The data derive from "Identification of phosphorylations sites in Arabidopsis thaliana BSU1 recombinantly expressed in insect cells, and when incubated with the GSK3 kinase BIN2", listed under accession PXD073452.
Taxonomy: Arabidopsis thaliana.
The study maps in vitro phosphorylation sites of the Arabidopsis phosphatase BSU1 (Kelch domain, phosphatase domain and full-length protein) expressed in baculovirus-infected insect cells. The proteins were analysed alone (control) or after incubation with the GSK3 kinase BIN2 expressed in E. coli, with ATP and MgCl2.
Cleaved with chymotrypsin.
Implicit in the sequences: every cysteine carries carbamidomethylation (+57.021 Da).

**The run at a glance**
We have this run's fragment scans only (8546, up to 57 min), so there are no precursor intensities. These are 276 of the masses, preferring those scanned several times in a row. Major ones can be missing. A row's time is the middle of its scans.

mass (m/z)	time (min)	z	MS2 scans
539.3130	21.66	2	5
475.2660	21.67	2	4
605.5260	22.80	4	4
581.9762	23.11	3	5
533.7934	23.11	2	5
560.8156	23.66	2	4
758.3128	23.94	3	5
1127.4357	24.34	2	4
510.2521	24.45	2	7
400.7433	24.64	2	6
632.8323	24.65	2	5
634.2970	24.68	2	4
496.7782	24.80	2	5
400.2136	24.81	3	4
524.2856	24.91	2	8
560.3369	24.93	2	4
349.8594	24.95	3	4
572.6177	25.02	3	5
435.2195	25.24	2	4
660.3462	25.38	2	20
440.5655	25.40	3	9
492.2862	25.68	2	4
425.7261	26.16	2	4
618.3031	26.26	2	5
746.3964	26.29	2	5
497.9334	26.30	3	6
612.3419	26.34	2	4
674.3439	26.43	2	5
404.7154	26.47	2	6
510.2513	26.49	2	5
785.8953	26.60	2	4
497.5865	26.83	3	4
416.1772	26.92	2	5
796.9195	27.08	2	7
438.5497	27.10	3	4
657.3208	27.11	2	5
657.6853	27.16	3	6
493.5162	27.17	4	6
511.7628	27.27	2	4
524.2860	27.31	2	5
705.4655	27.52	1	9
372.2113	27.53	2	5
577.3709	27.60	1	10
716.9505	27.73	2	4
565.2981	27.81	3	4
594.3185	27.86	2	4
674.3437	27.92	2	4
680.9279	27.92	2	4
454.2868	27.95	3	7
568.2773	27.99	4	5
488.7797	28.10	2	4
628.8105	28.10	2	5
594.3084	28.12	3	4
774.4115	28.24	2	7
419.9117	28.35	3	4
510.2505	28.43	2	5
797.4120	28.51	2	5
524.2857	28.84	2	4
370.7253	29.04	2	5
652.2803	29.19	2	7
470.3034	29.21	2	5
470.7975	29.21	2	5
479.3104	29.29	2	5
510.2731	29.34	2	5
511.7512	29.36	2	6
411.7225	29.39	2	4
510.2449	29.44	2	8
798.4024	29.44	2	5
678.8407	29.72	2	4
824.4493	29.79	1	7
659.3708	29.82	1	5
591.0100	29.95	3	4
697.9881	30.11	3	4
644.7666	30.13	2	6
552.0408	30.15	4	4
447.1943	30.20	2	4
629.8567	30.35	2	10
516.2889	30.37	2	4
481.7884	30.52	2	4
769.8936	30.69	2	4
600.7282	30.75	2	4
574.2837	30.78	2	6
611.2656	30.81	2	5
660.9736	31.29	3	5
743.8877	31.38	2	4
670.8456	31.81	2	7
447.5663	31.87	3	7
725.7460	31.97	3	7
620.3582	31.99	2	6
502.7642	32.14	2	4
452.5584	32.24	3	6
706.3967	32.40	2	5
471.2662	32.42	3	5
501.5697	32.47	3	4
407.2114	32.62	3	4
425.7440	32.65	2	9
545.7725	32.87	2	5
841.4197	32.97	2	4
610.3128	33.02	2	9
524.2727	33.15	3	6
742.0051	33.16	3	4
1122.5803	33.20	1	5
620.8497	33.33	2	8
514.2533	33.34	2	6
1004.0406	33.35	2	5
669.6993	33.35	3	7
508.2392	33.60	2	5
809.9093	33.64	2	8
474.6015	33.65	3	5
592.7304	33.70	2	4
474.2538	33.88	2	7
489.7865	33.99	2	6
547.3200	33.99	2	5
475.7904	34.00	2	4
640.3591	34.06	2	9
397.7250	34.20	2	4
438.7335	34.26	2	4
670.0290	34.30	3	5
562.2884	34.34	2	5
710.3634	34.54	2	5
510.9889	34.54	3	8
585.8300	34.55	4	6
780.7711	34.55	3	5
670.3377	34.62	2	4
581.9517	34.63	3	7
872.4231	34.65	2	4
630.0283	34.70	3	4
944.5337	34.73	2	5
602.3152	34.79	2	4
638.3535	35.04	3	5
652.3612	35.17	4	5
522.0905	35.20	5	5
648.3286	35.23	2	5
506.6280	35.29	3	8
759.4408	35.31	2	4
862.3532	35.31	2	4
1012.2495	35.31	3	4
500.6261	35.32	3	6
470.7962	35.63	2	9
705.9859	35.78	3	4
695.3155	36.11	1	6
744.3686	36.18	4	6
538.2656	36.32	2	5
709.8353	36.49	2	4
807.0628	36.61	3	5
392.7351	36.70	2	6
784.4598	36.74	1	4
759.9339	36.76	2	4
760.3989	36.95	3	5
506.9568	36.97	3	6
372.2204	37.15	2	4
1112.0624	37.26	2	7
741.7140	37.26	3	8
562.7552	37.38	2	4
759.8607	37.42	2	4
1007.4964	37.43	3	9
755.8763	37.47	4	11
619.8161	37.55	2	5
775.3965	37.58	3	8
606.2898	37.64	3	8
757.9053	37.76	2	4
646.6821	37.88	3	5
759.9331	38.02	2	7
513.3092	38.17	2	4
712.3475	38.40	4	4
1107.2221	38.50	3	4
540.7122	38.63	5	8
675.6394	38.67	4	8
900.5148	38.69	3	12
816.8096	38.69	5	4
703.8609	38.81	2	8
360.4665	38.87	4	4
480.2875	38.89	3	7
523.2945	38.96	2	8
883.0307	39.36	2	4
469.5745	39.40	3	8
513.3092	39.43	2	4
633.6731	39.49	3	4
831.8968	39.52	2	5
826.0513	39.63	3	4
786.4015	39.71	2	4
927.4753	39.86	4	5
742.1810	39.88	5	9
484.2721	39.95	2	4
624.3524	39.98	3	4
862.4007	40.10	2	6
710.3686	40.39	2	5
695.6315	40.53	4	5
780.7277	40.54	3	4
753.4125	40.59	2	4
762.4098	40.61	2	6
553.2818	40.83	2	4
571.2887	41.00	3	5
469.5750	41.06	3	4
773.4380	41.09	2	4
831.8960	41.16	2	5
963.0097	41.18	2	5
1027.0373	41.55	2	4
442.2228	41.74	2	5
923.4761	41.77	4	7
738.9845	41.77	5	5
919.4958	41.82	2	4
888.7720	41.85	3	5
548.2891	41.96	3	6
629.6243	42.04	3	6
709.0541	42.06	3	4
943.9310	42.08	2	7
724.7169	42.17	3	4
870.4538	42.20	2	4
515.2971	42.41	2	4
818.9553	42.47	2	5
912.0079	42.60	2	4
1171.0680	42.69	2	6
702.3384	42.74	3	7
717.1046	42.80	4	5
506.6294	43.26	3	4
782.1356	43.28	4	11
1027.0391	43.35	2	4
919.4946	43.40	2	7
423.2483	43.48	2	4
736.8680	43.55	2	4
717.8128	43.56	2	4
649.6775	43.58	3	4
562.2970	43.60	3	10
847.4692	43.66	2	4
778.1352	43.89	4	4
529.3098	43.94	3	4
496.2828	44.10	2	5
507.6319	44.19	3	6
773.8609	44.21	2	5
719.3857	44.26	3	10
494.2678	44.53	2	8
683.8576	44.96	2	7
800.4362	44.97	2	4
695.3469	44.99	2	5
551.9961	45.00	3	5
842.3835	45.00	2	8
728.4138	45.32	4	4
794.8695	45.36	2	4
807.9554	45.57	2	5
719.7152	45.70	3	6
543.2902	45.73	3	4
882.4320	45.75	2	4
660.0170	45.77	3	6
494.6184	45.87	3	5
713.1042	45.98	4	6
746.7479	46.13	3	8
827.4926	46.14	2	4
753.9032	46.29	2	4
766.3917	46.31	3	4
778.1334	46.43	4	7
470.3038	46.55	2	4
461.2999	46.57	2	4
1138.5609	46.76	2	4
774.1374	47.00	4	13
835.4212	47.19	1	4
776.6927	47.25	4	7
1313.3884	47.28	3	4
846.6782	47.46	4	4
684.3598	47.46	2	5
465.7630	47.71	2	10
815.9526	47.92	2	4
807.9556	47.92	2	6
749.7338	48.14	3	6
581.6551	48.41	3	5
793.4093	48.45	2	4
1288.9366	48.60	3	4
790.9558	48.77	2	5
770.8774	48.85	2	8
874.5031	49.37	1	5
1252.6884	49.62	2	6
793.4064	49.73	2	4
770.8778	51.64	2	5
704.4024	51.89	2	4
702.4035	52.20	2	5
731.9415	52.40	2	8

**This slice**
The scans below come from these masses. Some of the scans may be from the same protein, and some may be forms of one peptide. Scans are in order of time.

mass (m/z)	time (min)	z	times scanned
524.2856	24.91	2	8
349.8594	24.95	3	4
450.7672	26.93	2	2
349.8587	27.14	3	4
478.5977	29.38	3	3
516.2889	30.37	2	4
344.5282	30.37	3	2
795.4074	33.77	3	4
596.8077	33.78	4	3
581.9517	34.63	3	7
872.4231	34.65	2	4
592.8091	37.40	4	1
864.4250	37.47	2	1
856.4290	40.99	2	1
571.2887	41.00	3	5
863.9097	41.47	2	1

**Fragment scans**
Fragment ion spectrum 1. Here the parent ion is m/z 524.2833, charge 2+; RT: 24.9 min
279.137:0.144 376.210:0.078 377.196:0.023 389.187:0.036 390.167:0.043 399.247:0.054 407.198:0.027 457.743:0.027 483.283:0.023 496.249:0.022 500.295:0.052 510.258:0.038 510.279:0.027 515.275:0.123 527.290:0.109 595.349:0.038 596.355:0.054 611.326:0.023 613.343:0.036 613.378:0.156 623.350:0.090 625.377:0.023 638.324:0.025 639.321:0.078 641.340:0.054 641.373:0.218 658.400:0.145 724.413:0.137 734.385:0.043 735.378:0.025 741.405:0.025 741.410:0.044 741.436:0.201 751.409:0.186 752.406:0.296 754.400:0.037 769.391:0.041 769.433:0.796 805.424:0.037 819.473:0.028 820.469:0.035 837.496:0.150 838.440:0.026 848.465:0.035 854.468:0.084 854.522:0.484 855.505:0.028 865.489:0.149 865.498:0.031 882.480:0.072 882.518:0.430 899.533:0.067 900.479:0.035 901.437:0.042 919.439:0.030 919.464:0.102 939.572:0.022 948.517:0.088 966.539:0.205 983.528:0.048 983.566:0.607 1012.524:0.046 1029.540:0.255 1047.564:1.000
ID: KNRELQLM(ox) 50%; else KNRELQIM(ox) 50%
These differ only by I and L, which have the same mass.
Marked peaks (top candidate): 279.137 = y2 +LM(ox) | 407.198 = y3 +Q | 805.424 = y6 +REL | 919.464 = y7 +N | 399.247 = b3 +KNR | 641.373 = b5 +EL | 769.433 = b6 +Q | 882.518 = b7 +L | 389.187 = y3-H2O | 390.167 = y3-NH3 | 510.279 = b4-H2O | 752.406 = b6-NH3 | 376.210 = b6-H2O++ | 865.489 = b7-NH3 | 613.378 = a5 | 741.436 = a6 | 854.522 = a7 | 515.275 = precursor-H2O++ | 1047.564 = precursor

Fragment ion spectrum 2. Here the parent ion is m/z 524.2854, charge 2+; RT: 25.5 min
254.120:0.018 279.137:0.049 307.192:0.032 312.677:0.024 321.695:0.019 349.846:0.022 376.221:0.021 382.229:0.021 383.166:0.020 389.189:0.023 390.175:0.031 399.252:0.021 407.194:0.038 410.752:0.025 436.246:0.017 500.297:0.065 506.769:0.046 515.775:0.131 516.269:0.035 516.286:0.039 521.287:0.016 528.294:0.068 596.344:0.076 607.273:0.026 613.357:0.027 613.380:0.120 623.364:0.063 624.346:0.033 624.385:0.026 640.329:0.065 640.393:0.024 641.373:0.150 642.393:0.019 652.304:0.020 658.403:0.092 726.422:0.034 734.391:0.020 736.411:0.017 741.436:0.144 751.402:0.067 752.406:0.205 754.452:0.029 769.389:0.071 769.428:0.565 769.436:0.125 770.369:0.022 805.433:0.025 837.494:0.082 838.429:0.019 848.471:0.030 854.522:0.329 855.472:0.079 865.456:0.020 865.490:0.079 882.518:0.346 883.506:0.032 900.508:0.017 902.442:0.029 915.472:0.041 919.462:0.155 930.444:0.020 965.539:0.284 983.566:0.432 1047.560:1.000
ID: KNRELQLM(ox) 50%; else KNRELQIM(ox) 50%
These differ only by I and L, which have the same mass.
Marked peaks (top candidate): 279.137 = y2 +LM(ox) | 407.194 = y3 +Q | 805.433 = y6 +REL | 919.462 = y7 +N | 399.252 = b3 +KNR | 528.294 = b4 +E | 641.373 = b5 +L | 769.428 = b6 +Q | 882.518 = b7 +L | 390.175 = y3-NH3 | 855.472 = y7-CH4SO | 902.442 = y7-NH3 | 623.364 = b5-H2O | 624.346 = b5-NH3 | 312.677 = b5-NH3++ | 752.406 = b6-NH3 | 376.221 = b6-H2O++ | 865.490 = b7-NH3 | 500.297 = a4 | 613.380 = a5 | 741.436 = a6 | 854.522 = a7 | 515.775 = precursor-NH3++ | 1047.560 = precursor

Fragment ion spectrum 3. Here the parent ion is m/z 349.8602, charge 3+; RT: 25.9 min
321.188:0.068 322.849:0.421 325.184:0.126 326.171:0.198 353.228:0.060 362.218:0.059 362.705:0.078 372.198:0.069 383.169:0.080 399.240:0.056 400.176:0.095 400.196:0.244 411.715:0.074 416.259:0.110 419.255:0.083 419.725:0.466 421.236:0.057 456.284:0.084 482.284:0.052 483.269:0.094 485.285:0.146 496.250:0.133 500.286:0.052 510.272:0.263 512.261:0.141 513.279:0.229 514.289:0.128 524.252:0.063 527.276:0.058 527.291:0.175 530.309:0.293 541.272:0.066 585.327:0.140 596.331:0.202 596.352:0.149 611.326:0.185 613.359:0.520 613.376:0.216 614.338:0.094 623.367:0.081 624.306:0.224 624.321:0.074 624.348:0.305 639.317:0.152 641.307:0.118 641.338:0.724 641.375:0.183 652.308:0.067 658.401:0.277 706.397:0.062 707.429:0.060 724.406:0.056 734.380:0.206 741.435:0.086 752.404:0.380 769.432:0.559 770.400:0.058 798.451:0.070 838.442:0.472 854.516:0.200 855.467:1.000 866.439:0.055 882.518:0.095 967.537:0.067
ID: KNRELQLM(ox) 40%; else KNRELQIM(ox) 40%
These differ only by I and L, which have the same mass.
Marked peaks (top candidate): 399.240 = b3 +KNR | 641.375 = b5 +EL | 321.188 = b5++ | 769.432 = b6 +Q | 882.518 = b7 +L | 456.284 = y4-CH4SO | 585.327 = y5-CH4SO | 855.467 = y7-CH4SO | 510.272 = b4-H2O | 623.367 = b5-H2O | 624.348 = b5-NH3 | 752.404 = b6-NH3 | 613.376 = a5 | 741.435 = a6 | 854.516 = a7

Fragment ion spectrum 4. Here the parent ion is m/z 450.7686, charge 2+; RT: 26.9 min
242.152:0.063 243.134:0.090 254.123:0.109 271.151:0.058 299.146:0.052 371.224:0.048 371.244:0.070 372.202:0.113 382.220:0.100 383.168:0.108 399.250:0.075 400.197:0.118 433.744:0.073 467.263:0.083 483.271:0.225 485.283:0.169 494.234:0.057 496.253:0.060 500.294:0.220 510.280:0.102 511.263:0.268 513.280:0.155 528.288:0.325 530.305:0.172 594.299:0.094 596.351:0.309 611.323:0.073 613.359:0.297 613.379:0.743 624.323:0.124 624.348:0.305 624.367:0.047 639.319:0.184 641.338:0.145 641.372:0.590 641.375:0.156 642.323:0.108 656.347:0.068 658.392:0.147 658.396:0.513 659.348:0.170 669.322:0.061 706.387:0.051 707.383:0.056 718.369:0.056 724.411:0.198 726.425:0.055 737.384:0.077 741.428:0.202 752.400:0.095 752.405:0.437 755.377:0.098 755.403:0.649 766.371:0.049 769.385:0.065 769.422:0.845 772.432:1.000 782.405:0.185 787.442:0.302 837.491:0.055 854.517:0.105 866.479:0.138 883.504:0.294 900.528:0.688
ID: KNRELQL 50%; else KNRELQI 50%
These differ only by I and L, which have the same mass.
Marked peaks (top candidate): 658.392 = y5 | 772.432 = y6 +N | 399.250 = b3 +KNR | 528.288 = b4 +E | 641.372 = b5 +L | 769.422 = b6 +Q | 242.152 = y2-H2O | 243.134 = y2-NH3 | 755.403 = y6-NH3 | 382.220 = b3-NH3 | 510.280 = b4-H2O | 511.263 = b4-NH3 | 624.348 = b5-NH3 | 752.405 = b6-NH3 | 371.244 = a3 | 500.294 = a4 | 613.379 = a5 | 900.528 = precursor | 400.197 = internal-NRE | 513.280 = internal-NREL

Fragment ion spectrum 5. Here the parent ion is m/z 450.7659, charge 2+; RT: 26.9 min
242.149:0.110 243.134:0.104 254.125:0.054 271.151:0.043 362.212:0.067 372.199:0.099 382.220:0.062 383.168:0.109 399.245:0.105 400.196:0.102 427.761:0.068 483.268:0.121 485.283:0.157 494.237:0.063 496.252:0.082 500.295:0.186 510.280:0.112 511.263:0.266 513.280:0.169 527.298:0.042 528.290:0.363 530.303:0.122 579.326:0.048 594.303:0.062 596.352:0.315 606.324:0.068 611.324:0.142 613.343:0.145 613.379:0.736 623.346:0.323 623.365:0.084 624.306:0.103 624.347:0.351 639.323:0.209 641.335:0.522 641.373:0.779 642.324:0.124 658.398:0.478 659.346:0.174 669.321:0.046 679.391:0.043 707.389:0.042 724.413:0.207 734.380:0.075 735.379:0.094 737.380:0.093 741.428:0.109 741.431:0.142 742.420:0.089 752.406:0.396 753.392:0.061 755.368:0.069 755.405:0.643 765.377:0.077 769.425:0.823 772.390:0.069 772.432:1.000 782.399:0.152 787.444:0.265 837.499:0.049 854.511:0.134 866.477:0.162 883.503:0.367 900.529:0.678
ID: KNRELQL 50%; else KNRELQI 50%
These differ only by I and L, which have the same mass.
Marked peaks (top candidate): 658.398 = y5 | 772.432 = y6 +N | 399.245 = b3 +KNR | 528.290 = b4 +E | 641.373 = b5 +L | 769.425 = b6 +Q | 242.149 = y2-H2O | 243.134 = y2-NH3 | 755.405 = y6-NH3 | 382.220 = b3-NH3 | 510.280 = b4-H2O | 511.263 = b4-NH3 | 623.365 = b5-H2O | 624.347 = b5-NH3 | 752.406 = b6-NH3 | 500.295 = a4 | 613.379 = a5 | 900.529 = precursor | 271.151 = internal-NR | 400.196 = internal-NRE | 513.280 = internal-NREL

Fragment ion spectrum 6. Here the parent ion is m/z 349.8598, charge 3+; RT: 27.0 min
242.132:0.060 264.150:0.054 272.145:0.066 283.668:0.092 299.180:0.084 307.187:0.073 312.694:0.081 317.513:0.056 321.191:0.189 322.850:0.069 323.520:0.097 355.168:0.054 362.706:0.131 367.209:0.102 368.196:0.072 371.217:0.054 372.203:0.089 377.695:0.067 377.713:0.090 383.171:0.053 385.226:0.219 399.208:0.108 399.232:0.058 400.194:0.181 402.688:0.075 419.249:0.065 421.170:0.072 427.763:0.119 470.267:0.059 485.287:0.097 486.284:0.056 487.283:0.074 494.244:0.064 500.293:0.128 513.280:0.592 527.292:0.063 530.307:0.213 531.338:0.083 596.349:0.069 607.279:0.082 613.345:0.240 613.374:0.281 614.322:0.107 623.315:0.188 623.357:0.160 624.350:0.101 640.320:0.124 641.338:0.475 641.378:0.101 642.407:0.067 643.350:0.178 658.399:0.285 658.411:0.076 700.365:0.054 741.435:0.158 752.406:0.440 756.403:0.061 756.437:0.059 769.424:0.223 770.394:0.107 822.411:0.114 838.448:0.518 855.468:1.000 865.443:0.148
ID: unidentified

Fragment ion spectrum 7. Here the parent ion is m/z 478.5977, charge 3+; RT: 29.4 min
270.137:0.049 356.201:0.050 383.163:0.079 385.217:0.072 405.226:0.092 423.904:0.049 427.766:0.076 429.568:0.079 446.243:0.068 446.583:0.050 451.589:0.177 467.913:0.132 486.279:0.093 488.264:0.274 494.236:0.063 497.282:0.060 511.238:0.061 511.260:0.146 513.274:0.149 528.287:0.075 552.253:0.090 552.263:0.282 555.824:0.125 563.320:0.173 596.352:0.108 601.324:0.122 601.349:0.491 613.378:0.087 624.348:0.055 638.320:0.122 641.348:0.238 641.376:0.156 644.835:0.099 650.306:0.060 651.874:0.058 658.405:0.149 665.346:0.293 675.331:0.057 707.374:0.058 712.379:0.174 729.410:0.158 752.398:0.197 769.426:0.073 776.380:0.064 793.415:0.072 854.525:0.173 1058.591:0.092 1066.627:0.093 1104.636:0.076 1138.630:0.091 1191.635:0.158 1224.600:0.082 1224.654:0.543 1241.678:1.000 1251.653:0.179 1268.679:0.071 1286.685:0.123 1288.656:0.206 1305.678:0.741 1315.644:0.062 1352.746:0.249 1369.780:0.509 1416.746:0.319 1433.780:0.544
ID: KNRELQLM(ox)RVM 95%
Marked peaks: 405.226 = y3 +RVM | 552.263 = y4 +M(ox) | 665.346 = y5 +L | 793.415 = y6 +Q | 1191.635 = y9 +REL | 1305.678 = y10 +N | 528.287 = b4 | 641.376 = b5 +L | 769.426 = b6 +Q | 385.217 = b6++ | 488.264 = y4-CH4SO | 601.349 = y5-CH4SO | 729.410 = y6-CH4SO | 776.380 = y6-NH3 | 1241.678 = y10-CH4SO | 1288.656 = y10-NH3 | 644.835 = y10-NH3++ | 511.260 = b4-NH3 | 624.348 = b5-NH3 | 752.398 = b6-NH3 | 613.378 = a5 | 513.274 = internal-NREL

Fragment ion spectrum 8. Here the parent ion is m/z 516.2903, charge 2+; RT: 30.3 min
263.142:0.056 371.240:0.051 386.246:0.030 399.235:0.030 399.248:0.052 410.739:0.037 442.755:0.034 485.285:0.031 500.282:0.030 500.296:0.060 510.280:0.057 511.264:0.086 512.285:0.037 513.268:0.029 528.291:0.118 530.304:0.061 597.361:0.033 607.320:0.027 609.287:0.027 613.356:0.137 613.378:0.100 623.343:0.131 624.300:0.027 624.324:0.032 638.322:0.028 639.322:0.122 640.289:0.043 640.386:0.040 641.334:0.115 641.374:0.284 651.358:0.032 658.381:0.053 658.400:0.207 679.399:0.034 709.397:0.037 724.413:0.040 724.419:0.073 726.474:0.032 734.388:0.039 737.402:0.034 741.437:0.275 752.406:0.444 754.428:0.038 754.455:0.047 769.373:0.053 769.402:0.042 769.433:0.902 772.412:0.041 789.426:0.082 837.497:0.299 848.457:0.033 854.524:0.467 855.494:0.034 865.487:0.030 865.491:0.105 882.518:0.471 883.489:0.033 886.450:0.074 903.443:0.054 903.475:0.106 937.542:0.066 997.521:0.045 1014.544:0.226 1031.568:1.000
ID: KNRELQLM 50%; else KNRELQIM 50%
These differ only by I and L, which have the same mass.
Marked peaks (top candidate): 263.142 = y2 +LM | 789.426 = y6 | 903.475 = y7 +N | 399.248 = b3 +KNR | 528.291 = b4 +E | 641.374 = b5 +L | 769.433 = b6 +Q | 882.518 = b7 +L | 886.450 = y7-NH3 | 510.280 = b4-H2O | 511.264 = b4-NH3 | 752.406 = b6-NH3 | 865.487 = b7-NH3 | 500.296 = a4 | 613.378 = a5 | 741.437 = a6 | 854.524 = a7 | 1031.568 = precursor | 399.235 = internal-REL

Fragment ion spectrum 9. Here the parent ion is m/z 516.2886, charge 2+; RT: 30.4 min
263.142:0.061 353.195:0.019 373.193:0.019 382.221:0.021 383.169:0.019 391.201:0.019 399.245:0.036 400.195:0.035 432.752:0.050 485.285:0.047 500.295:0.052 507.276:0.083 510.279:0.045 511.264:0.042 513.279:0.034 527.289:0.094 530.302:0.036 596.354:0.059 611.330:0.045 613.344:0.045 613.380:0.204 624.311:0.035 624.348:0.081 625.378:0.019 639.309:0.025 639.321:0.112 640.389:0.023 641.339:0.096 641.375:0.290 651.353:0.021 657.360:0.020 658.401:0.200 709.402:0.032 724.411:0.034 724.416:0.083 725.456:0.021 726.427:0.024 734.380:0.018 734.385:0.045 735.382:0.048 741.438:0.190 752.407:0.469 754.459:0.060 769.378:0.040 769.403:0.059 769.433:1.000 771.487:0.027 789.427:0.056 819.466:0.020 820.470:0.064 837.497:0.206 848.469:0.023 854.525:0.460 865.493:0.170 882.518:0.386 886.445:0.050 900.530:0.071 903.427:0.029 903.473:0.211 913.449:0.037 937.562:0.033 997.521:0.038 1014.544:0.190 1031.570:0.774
ID: KNRELQLM 50%; else KNRELQIM 50%
These differ only by I and L, which have the same mass.
Marked peaks (top candidate): 263.142 = y2 +LM | 391.201 = y3 +Q | 789.427 = y6 +REL | 903.473 = y7 +N | 399.245 = b3 +KNR | 641.375 = b5 +EL | 769.433 = b6 +Q | 882.518 = b7 +L | 373.193 = y3-H2O | 886.445 = y7-NH3 | 382.221 = b3-NH3 | 510.279 = b4-H2O | 511.264 = b4-NH3 | 624.348 = b5-NH3 | 752.407 = b6-NH3 | 865.493 = b7-NH3 | 432.752 = b7-H2O++ | 613.380 = a5 | 741.438 = a6 | 854.525 = a7 | 507.276 = precursor-H2O++ | 1031.570 = precursor | 400.195 = internal-NRE | 513.279 = internal-NREL

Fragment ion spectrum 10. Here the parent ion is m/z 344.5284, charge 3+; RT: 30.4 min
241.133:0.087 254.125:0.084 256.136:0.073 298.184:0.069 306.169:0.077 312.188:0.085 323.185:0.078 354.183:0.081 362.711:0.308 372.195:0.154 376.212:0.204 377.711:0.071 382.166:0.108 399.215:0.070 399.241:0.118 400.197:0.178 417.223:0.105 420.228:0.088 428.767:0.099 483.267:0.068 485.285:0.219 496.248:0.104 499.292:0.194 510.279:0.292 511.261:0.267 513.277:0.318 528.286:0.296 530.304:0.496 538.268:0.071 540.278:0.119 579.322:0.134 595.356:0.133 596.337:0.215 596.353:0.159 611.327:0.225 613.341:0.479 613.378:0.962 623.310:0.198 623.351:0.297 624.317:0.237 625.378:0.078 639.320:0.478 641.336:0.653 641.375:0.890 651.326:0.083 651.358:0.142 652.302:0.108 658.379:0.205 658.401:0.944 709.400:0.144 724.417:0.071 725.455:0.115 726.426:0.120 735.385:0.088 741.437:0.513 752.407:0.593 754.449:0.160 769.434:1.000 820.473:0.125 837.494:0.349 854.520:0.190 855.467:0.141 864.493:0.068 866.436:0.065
ID: KNRELQLM 45%; else KNRELQIM 45%
These differ only by I and L, which have the same mass.
Marked peaks (top candidate): 399.241 = b3 +KNR | 528.286 = b4 +E | 641.375 = b5 +L | 769.434 = b6 +Q | 510.279 = b4-H2O | 511.261 = b4-NH3 | 256.136 = b4-NH3++ | 623.351 = b5-H2O | 312.188 = b5-H2O++ | 752.407 = b6-NH3 | 376.212 = b6-H2O++ | 864.493 = b7-H2O | 613.378 = a5 | 741.437 = a6 | 400.197 = internal-NRE | 513.277 = internal-NREL

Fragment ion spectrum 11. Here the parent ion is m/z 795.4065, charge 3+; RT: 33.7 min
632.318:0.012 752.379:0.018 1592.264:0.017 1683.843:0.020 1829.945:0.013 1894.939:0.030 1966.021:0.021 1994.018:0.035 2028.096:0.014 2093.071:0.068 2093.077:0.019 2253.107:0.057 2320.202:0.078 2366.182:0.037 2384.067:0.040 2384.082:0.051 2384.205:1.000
ID: KNRELQLM(ox)RVM(ox)DHPNVVCL 90%
Marked peaks: 1683.843 = b13 | 1894.939 = b15 +PN | 1994.018 = b16 +V | 2093.077 = b17 +V | 2253.107 = b18 +C | 1966.021 = a16 | 2384.205 = precursor

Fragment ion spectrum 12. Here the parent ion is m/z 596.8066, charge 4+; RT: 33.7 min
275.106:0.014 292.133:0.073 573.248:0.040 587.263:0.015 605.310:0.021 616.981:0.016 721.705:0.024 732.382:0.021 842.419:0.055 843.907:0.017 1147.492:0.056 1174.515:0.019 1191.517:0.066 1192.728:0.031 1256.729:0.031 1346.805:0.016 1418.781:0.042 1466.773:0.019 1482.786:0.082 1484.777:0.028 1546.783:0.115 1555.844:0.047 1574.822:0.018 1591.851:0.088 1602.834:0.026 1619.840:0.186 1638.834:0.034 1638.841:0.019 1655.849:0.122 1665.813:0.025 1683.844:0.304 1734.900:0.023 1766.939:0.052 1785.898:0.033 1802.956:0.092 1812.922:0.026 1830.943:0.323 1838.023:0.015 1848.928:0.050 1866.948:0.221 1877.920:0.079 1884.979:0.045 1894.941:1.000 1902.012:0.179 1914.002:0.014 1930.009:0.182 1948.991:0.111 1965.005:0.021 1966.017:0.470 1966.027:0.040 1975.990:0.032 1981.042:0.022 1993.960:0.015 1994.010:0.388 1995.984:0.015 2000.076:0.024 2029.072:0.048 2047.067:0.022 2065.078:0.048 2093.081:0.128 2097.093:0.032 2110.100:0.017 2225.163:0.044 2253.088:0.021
Same neutral mass as scan 11, at another charge and at about the same time. Shared peaks include scan 11's b13, b15, b16, b17 and b18.
ID: KNRELQLM(ox)RVM(ox)DHPNVVCL 90%
Marked peaks: 292.133 = y2 +CL | 1546.783 = b12 | 1683.844 = b13 +H | 842.419 = b13++ | 1894.941 = b15 +PN | 1994.010 = b16 +V | 2093.081 = b17 +V | 2253.088 = b18 +C | 1482.786 = b12-CH4SO | 1619.840 = b13-CH4SO | 1830.943 = b15-CH4SO | 1877.920 = b15-NH3 | 1930.009 = b16-CH4SO | 1975.990 = b16-H2O | 2029.072 = b17-CH4SO | 1655.849 = a13 | 1866.948 = a15 | 1966.017 = a16 | 2065.078 = a17

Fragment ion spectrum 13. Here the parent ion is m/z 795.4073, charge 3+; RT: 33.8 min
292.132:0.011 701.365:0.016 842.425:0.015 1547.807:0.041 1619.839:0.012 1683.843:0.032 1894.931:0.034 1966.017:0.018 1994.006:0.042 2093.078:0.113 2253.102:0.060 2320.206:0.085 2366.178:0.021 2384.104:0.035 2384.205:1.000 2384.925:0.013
The same precursor as scan 11 and at about the same time. The peaks in common include that scan's b13, b15, b16, b17 and b18.
ID: KNRELQLM(ox)RVM(ox)DHPNVVCL 90%
Marked peaks: 292.132 = y2 +CL | 701.365 = y6 | 1683.843 = b13 | 842.425 = b13++ | 1894.931 = b15 +PN | 1994.006 = b16 +V | 2093.078 = b17 +V | 2253.102 = b18 +C | 1619.839 = b13-CH4SO | 1966.017 = a16 | 2384.205 = precursor

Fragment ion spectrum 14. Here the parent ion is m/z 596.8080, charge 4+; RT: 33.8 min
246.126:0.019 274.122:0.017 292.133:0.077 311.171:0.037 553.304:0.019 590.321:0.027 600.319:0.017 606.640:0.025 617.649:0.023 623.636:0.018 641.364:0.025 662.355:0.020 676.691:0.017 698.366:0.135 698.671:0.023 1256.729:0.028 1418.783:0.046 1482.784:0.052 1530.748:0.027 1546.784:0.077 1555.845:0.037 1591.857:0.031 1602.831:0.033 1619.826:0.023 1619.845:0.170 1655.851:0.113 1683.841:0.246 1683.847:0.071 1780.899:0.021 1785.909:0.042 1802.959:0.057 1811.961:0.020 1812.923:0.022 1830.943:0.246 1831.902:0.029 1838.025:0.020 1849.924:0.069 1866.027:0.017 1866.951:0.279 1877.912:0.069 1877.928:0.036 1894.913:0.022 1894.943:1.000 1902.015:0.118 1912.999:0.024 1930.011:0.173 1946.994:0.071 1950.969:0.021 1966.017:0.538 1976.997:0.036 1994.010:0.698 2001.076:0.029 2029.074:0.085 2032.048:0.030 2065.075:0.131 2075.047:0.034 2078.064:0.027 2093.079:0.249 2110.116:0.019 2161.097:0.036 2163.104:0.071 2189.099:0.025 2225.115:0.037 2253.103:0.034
The same neutral mass as scan 13, at another charge and at about the same time. Shared peaks include that scan's b13, b15, b16, b17, b18 and y2.
ID: KNRELQLM(ox)RVM(ox)DHPNVVCL 90%
Marked peaks: 292.133 = y2 +CL | 1546.784 = b12 | 1683.841 = b13 +H | 1780.899 = b14 +P | 1894.943 = b15 +N | 1994.010 = b16 +V | 2093.079 = b17 +V | 698.366 = b17+++ | 2253.103 = b18 +C | 274.122 = y2-H2O | 2078.064 = y17-CH4SO | 1482.784 = b12-CH4SO | 1619.845 = b13-CH4SO | 1830.943 = b15-CH4SO | 1877.912 = b15-NH3 | 1930.011 = b16-CH4SO | 1976.997 = b16-NH3 | 2029.074 = b17-CH4SO | 2189.099 = b18-CH4SO | 1655.851 = a13 | 1866.951 = a15 | 1966.017 = a16 | 2065.075 = a17 | 2225.115 = a18 | 311.171 = internal-PNV

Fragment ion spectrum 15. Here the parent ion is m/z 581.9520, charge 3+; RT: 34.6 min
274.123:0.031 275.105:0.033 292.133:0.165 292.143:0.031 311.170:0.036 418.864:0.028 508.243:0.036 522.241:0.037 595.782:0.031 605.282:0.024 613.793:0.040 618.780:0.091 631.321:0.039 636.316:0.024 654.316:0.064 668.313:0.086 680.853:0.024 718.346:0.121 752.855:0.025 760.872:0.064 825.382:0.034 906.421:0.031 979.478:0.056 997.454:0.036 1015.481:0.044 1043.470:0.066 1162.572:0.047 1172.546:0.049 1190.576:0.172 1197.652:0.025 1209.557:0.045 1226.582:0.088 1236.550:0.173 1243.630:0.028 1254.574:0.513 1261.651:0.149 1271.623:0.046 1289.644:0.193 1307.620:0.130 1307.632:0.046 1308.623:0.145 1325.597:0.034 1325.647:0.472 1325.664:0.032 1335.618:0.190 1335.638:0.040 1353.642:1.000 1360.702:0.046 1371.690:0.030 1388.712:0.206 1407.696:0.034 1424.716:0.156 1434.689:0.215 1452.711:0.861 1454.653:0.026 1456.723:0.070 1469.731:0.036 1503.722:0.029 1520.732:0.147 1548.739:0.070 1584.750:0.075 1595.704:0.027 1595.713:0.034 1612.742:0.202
Relative to scan 12, the neutral mass is about 640.36 Da lighter. The peaks in common include that scan's y2. Shifted by that mass, divided by the ion's charge: that scan's b12 to 906.421 (b7 here), b13 to 1043.470 (b8 here), b13++ to 522.241 (b8++ here), b15 to 1254.574 (b10 here), b16 to 1353.642 (b11 here).
ID: QLM(ox)RVM(ox)DHPNVVCL 90%
Marked peaks: 292.133 = y2 +CL | 906.421 = b7 | 1043.470 = b8 +H | 522.241 = b8++ | 1254.574 = b10 +PN | 1353.642 = b11 +V | 1452.711 = b12 +V | 1612.742 = b13 +C | 274.123 = y2-H2O | 979.478 = b8-CH4SO | 1190.576 = b10-CH4SO | 618.780 = b10-H2O++ | 1289.644 = b11-CH4SO | 1335.638 = b11-H2O | 668.313 = b11-H2O++ | 1388.712 = b12-CH4SO | 1434.689 = b12-H2O | 718.346 = b12-NH3++ | 1548.739 = b13-CH4SO | 1595.713 = b13-NH3 | 1015.481 = a8 | 1226.582 = a10 | 1325.647 = a11 | 1424.716 = a12 | 1584.750 = a13 | 311.170 = internal-PNV

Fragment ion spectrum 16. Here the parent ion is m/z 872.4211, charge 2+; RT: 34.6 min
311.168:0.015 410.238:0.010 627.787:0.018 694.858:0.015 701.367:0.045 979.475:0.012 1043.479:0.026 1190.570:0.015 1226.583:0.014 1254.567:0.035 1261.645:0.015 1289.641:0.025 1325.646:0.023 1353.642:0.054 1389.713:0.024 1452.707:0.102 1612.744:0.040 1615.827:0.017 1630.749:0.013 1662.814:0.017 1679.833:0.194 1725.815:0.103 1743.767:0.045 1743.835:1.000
The same neutral mass as scan 15, in a different charge state and at about the same time. Shared peaks include that scan's b8, b10, b11, b12 and b13.
ID: QLM(ox)RVM(ox)DHPNVVCL 90%
Marked peaks: 701.367 = y6 | 1043.479 = b8 | 1254.567 = b10 +PN | 627.787 = b10++ | 1353.642 = b11 +V | 1452.707 = b12 +V | 1612.744 = b13 +C | 979.475 = b8-CH4SO | 1190.570 = b10-CH4SO | 1289.641 = b11-CH4SO | 1226.583 = a10 | 1325.646 = a11 | 1743.835 = precursor

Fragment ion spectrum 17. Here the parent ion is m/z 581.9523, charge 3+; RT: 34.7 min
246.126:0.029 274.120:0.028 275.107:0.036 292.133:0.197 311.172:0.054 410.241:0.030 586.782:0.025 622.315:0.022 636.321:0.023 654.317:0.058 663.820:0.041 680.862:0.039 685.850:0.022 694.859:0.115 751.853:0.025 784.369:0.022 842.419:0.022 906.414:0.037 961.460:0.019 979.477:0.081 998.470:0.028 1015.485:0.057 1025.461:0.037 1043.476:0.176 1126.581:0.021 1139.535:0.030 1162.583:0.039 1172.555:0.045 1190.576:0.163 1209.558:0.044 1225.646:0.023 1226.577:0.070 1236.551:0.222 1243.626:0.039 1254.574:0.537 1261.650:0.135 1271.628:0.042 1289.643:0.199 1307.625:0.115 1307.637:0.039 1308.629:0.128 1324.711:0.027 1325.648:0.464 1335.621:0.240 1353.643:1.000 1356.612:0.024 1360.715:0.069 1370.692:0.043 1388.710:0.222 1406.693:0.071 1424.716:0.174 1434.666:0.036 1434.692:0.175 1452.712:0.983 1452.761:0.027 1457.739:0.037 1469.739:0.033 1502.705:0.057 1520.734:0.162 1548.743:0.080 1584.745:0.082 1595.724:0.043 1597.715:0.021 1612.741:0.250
The same precursor as scan 15 and at about the same time. The peaks in common include scan 15's b7, b8, b10, b11, b12, b13 and y2.
ID: QLM(ox)RVM(ox)DHPNVVCL 99%
Marked peaks: 292.133 = y2 +CL | 1502.705 = y12 | 751.853 = y12++ | 906.414 = b7 | 1043.476 = b8 +H | 1254.574 = b10 +PN | 1353.643 = b11 +V | 1452.712 = b12 +V | 1612.741 = b13 +C | 274.120 = y2-H2O | 842.419 = b7-CH4SO | 979.477 = b8-CH4SO | 1025.461 = b8-H2O | 1190.576 = b10-CH4SO | 1289.643 = b11-CH4SO | 1335.621 = b11-H2O | 1388.710 = b12-CH4SO | 1434.692 = b12-H2O | 1548.743 = b13-CH4SO | 1595.724 = b13-NH3 | 1015.485 = a8 | 1226.577 = a10 | 1325.648 = a11 | 1424.716 = a12 | 1584.745 = a13 | 311.172 = internal-PNV | 410.241 = internal-PNVV

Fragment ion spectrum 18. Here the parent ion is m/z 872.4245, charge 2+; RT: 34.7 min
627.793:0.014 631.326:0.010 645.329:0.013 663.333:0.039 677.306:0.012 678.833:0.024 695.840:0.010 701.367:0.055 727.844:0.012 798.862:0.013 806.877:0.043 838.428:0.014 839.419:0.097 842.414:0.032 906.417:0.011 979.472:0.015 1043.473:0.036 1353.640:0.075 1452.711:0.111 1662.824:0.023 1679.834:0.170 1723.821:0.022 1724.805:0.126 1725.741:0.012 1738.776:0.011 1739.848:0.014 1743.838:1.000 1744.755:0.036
The same neutral mass as scan 15, in a different charge state and at about the same time. The peaks in common include that scan's b7, b8, b11 and b12.
ID: QLM(ox)RVM(ox)DHPNVVCL 90%
Marked peaks: 701.367 = y6 | 838.428 = y7 +H | 906.417 = b7 | 1043.473 = b8 +H | 627.793 = b10++ +PN | 1353.640 = b11 +V | 1452.711 = b12 +V | 806.877 = b13++ +C | 1743.838 = precursor

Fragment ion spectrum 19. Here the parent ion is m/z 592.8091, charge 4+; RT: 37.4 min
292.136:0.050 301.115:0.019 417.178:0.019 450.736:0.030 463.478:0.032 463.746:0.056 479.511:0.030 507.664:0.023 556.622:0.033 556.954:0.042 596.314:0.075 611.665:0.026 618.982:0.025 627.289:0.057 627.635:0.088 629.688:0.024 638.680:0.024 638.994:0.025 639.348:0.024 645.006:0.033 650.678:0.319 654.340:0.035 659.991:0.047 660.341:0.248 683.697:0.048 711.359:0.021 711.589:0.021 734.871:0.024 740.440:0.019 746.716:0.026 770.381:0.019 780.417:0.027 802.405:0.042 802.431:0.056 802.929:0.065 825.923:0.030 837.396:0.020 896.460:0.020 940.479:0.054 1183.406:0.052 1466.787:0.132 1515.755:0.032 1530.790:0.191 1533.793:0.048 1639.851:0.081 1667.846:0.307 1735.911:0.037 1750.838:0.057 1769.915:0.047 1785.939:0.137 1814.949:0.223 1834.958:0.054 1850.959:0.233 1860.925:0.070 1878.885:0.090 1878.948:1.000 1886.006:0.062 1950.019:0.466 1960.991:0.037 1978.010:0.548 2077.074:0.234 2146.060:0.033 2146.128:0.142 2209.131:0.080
Relative to scan 12, the neutral mass is about 15.99 Da lighter. Recurring here: scan 12's y2. Shifted by that mass: that scan's b12 to 1530.790, b13 to 1667.846, b15 to 1878.948, b16 to 1978.010, b17 to 2077.074.
ID: KNRELQLM(ox)RVMDHPNVVCL 65%; else KNRELQLMRVM(ox)DHPNVVCL 20%
Same sequence; the site is what is uncertain.
Marked peaks (top candidate): 292.136 = y2 +CL | 1530.790 = b12 | 1667.846 = b13 +H | 556.622 = b13+++ | 1878.948 = b15 +PN | 1978.010 = b16 +V | 2077.074 = b17 +V | 1466.787 = b12-CH4SO | 825.923 = b13-NH3++ | 1814.949 = b15-CH4SO | 1860.925 = b15-H2O | 1960.991 = b16-NH3 | 1639.851 = a13 | 1850.959 = a15 | 1950.019 = a16 | 556.954 = b13+++ isotope

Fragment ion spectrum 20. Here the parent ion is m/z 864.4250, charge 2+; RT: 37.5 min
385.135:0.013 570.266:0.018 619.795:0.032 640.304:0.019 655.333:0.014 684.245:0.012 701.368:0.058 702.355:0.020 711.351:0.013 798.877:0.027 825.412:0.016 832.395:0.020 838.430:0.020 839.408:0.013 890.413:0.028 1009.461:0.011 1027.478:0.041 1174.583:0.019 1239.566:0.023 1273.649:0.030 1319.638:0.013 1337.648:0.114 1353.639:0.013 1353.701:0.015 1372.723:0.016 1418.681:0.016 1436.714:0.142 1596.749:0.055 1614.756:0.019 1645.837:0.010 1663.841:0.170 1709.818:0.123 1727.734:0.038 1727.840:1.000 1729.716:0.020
Compared with scan 16, the neutral mass is about 15.99 Da lighter. Shared peaks include that scan's y6. Shifted by that mass, divided by the ion's charge: that scan's b8 to 1027.478, b10++ to 619.795, b11 to 1337.648, b12 to 1436.714, b13 to 1596.749.
ID: QLMRVM(ox)DHPNVVCL 50%; else QLM(ox)RVMDHPNVVCL 35%
Same sequence; the site is what is uncertain.
Marked peaks (top candidate): 701.368 = y6 | 838.430 = y7 +H | 1027.478 = b8 | 619.795 = b10++ +PN | 1337.648 = b11 +V | 1436.714 = b12 +V | 1596.749 = b13 +C | 798.877 = b13++ | 1009.461 = b8-H2O | 1174.583 = b10-CH4SO | 1273.649 = b11-CH4SO | 1319.638 = b11-H2O | 1372.723 = b12-CH4SO | 1727.840 = precursor

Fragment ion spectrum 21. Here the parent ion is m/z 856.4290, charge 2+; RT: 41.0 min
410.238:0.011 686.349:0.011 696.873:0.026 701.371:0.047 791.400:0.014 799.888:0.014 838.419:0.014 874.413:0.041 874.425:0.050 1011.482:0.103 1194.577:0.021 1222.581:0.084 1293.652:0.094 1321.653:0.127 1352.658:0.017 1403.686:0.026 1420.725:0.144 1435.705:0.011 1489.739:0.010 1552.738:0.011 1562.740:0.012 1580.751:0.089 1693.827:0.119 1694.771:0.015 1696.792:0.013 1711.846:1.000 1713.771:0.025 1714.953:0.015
Relative to scan 16, this peptide measures about 31.98 Da lighter. The peaks in common include that scan's y6. Shifted by that mass: that scan's b8 to 1011.482, b10 to 1222.581, b11 to 1321.653, b12 to 1420.725, b13 to 1580.751.
ID: QLMRVMDHPNVVCL 90%
Marked peaks: 701.371 = y6 | 838.419 = y7 +H | 874.425 = b7 | 1011.482 = b8 +H | 1222.581 = b10 +PN | 1321.653 = b11 +V | 1420.725 = b12 +V | 1580.751 = b13 +C | 1403.686 = b12-NH3 | 1562.740 = b13-H2O | 1293.652 = a11 | 1711.846 = precursor | 410.238 = internal-PNVV

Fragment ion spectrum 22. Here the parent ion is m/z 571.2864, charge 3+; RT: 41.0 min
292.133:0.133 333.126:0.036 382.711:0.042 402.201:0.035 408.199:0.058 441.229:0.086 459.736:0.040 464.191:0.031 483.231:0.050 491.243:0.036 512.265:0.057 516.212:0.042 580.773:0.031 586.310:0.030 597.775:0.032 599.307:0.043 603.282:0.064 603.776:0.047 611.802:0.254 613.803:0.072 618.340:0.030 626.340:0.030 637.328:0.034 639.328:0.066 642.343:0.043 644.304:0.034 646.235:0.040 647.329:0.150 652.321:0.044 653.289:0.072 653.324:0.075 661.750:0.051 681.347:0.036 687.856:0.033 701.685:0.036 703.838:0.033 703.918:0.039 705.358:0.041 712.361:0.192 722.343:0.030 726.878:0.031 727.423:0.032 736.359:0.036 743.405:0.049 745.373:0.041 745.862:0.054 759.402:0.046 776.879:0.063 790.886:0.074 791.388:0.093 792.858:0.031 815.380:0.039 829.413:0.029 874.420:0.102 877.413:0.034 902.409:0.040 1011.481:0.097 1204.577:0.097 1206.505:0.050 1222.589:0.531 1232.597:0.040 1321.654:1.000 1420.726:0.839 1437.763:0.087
Same neutral mass as scan 21, at another charge and at about the same time. Shared peaks include scan 21's b7, b8, b10, b11 and b12.
ID: QLMRVMDHPNVVCL 99%
Marked peaks: 292.133 = y2 +CL | 759.402 = b6 | 874.420 = b7 +D | 1011.481 = b8 +H | 1222.589 = b10 +PN | 611.802 = b10++ | 1321.654 = b11 +V | 1420.726 = b12 +V | 790.886 = b13++ +C | 512.265 = b4-NH3 | 1204.577 = b10-H2O | 603.282 = b10-NH3++ | 652.321 = b11-H2O++ | 464.191 = internal-DHPN | 791.388 = b13++ isotope

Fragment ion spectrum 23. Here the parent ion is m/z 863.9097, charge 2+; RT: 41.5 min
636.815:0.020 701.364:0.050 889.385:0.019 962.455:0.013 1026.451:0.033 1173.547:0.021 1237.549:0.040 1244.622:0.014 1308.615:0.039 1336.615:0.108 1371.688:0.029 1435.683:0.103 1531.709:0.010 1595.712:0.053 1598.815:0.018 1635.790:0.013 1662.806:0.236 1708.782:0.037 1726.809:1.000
Compared with scan 16, the neutral mass is about 17.02 Da lighter. Recurring here: that scan's y6. Shifted by that mass: scan 16's b8 to 1026.451, b10 to 1237.549, b11 to 1336.615, b12 to 1435.683, b13 to 1595.712.
ID: (pyro)-QLM(ox)RVM(ox)DHPNVVCL 90%
Marked peaks: 701.364 = y6 | 889.385 = b7 | 1026.451 = b8 +H | 1237.549 = b10 +PN | 1336.615 = b11 +V | 1435.683 = b12 +V | 1595.712 = b13 +C | 962.455 = b8-CH4SO | 1173.547 = b10-CH4SO | 1371.688 = b12-CH4SO | 1531.709 = b13-CH4SO | 1308.615 = a11 | 1726.809 = precursor

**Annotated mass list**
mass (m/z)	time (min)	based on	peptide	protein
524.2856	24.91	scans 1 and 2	KNRELQLM(ox) (I or L uncertain)	ASK7 (or a close relative)
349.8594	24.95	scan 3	KNRELQLM(ox) (I or L uncertain)	ASK7 (or a close relative)
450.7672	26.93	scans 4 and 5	KNRELQL (I or L uncertain)	ASK7 (or a close relative)
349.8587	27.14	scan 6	unknown	-
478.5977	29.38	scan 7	KNRELQLM(ox)RVM	ASK7
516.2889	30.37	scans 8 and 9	KNRELQLM (I or L uncertain)	ASK7 (or a close relative)
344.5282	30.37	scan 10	KNRELQLM (I or L uncertain)	ASK7 (or a close relative)
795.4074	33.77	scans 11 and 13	KNRELQLM(ox)RVM(ox)DHPNVVCL	ASK7
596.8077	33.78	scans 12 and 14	KNRELQLM(ox)RVM(ox)DHPNVVCL	ASK7
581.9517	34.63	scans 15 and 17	QLM(ox)RVM(ox)DHPNVVCL	ASK7
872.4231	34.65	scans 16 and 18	QLM(ox)RVM(ox)DHPNVVCL	ASK7
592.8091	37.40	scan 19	KNRELQLM(ox)RVMDHPNVVCL (site uncertain)	ASK7
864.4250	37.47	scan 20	QLMRVM(ox)DHPNVVCL (site uncertain)	ASK7
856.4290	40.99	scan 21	QLMRVMDHPNVVCL	ASK7
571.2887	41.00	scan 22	QLMRVMDHPNVVCL	ASK7
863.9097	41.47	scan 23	(pyro)-QLM(ox)RVM(ox)DHPNVVCL	ASK7

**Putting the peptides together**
- Scans 1, 2, 3, 4, 5, 7, 8, 9, 10, 11, 12, 13, 14, 15, 16, 17, 18, 19, 20, 21, 22 and 23: 5 peptides of Shaggy-related protein kinase eta (ASK7, Q39011). These scans cover residues 78-96 of its 380 residues. 2 of the peptides could also come from a close relative.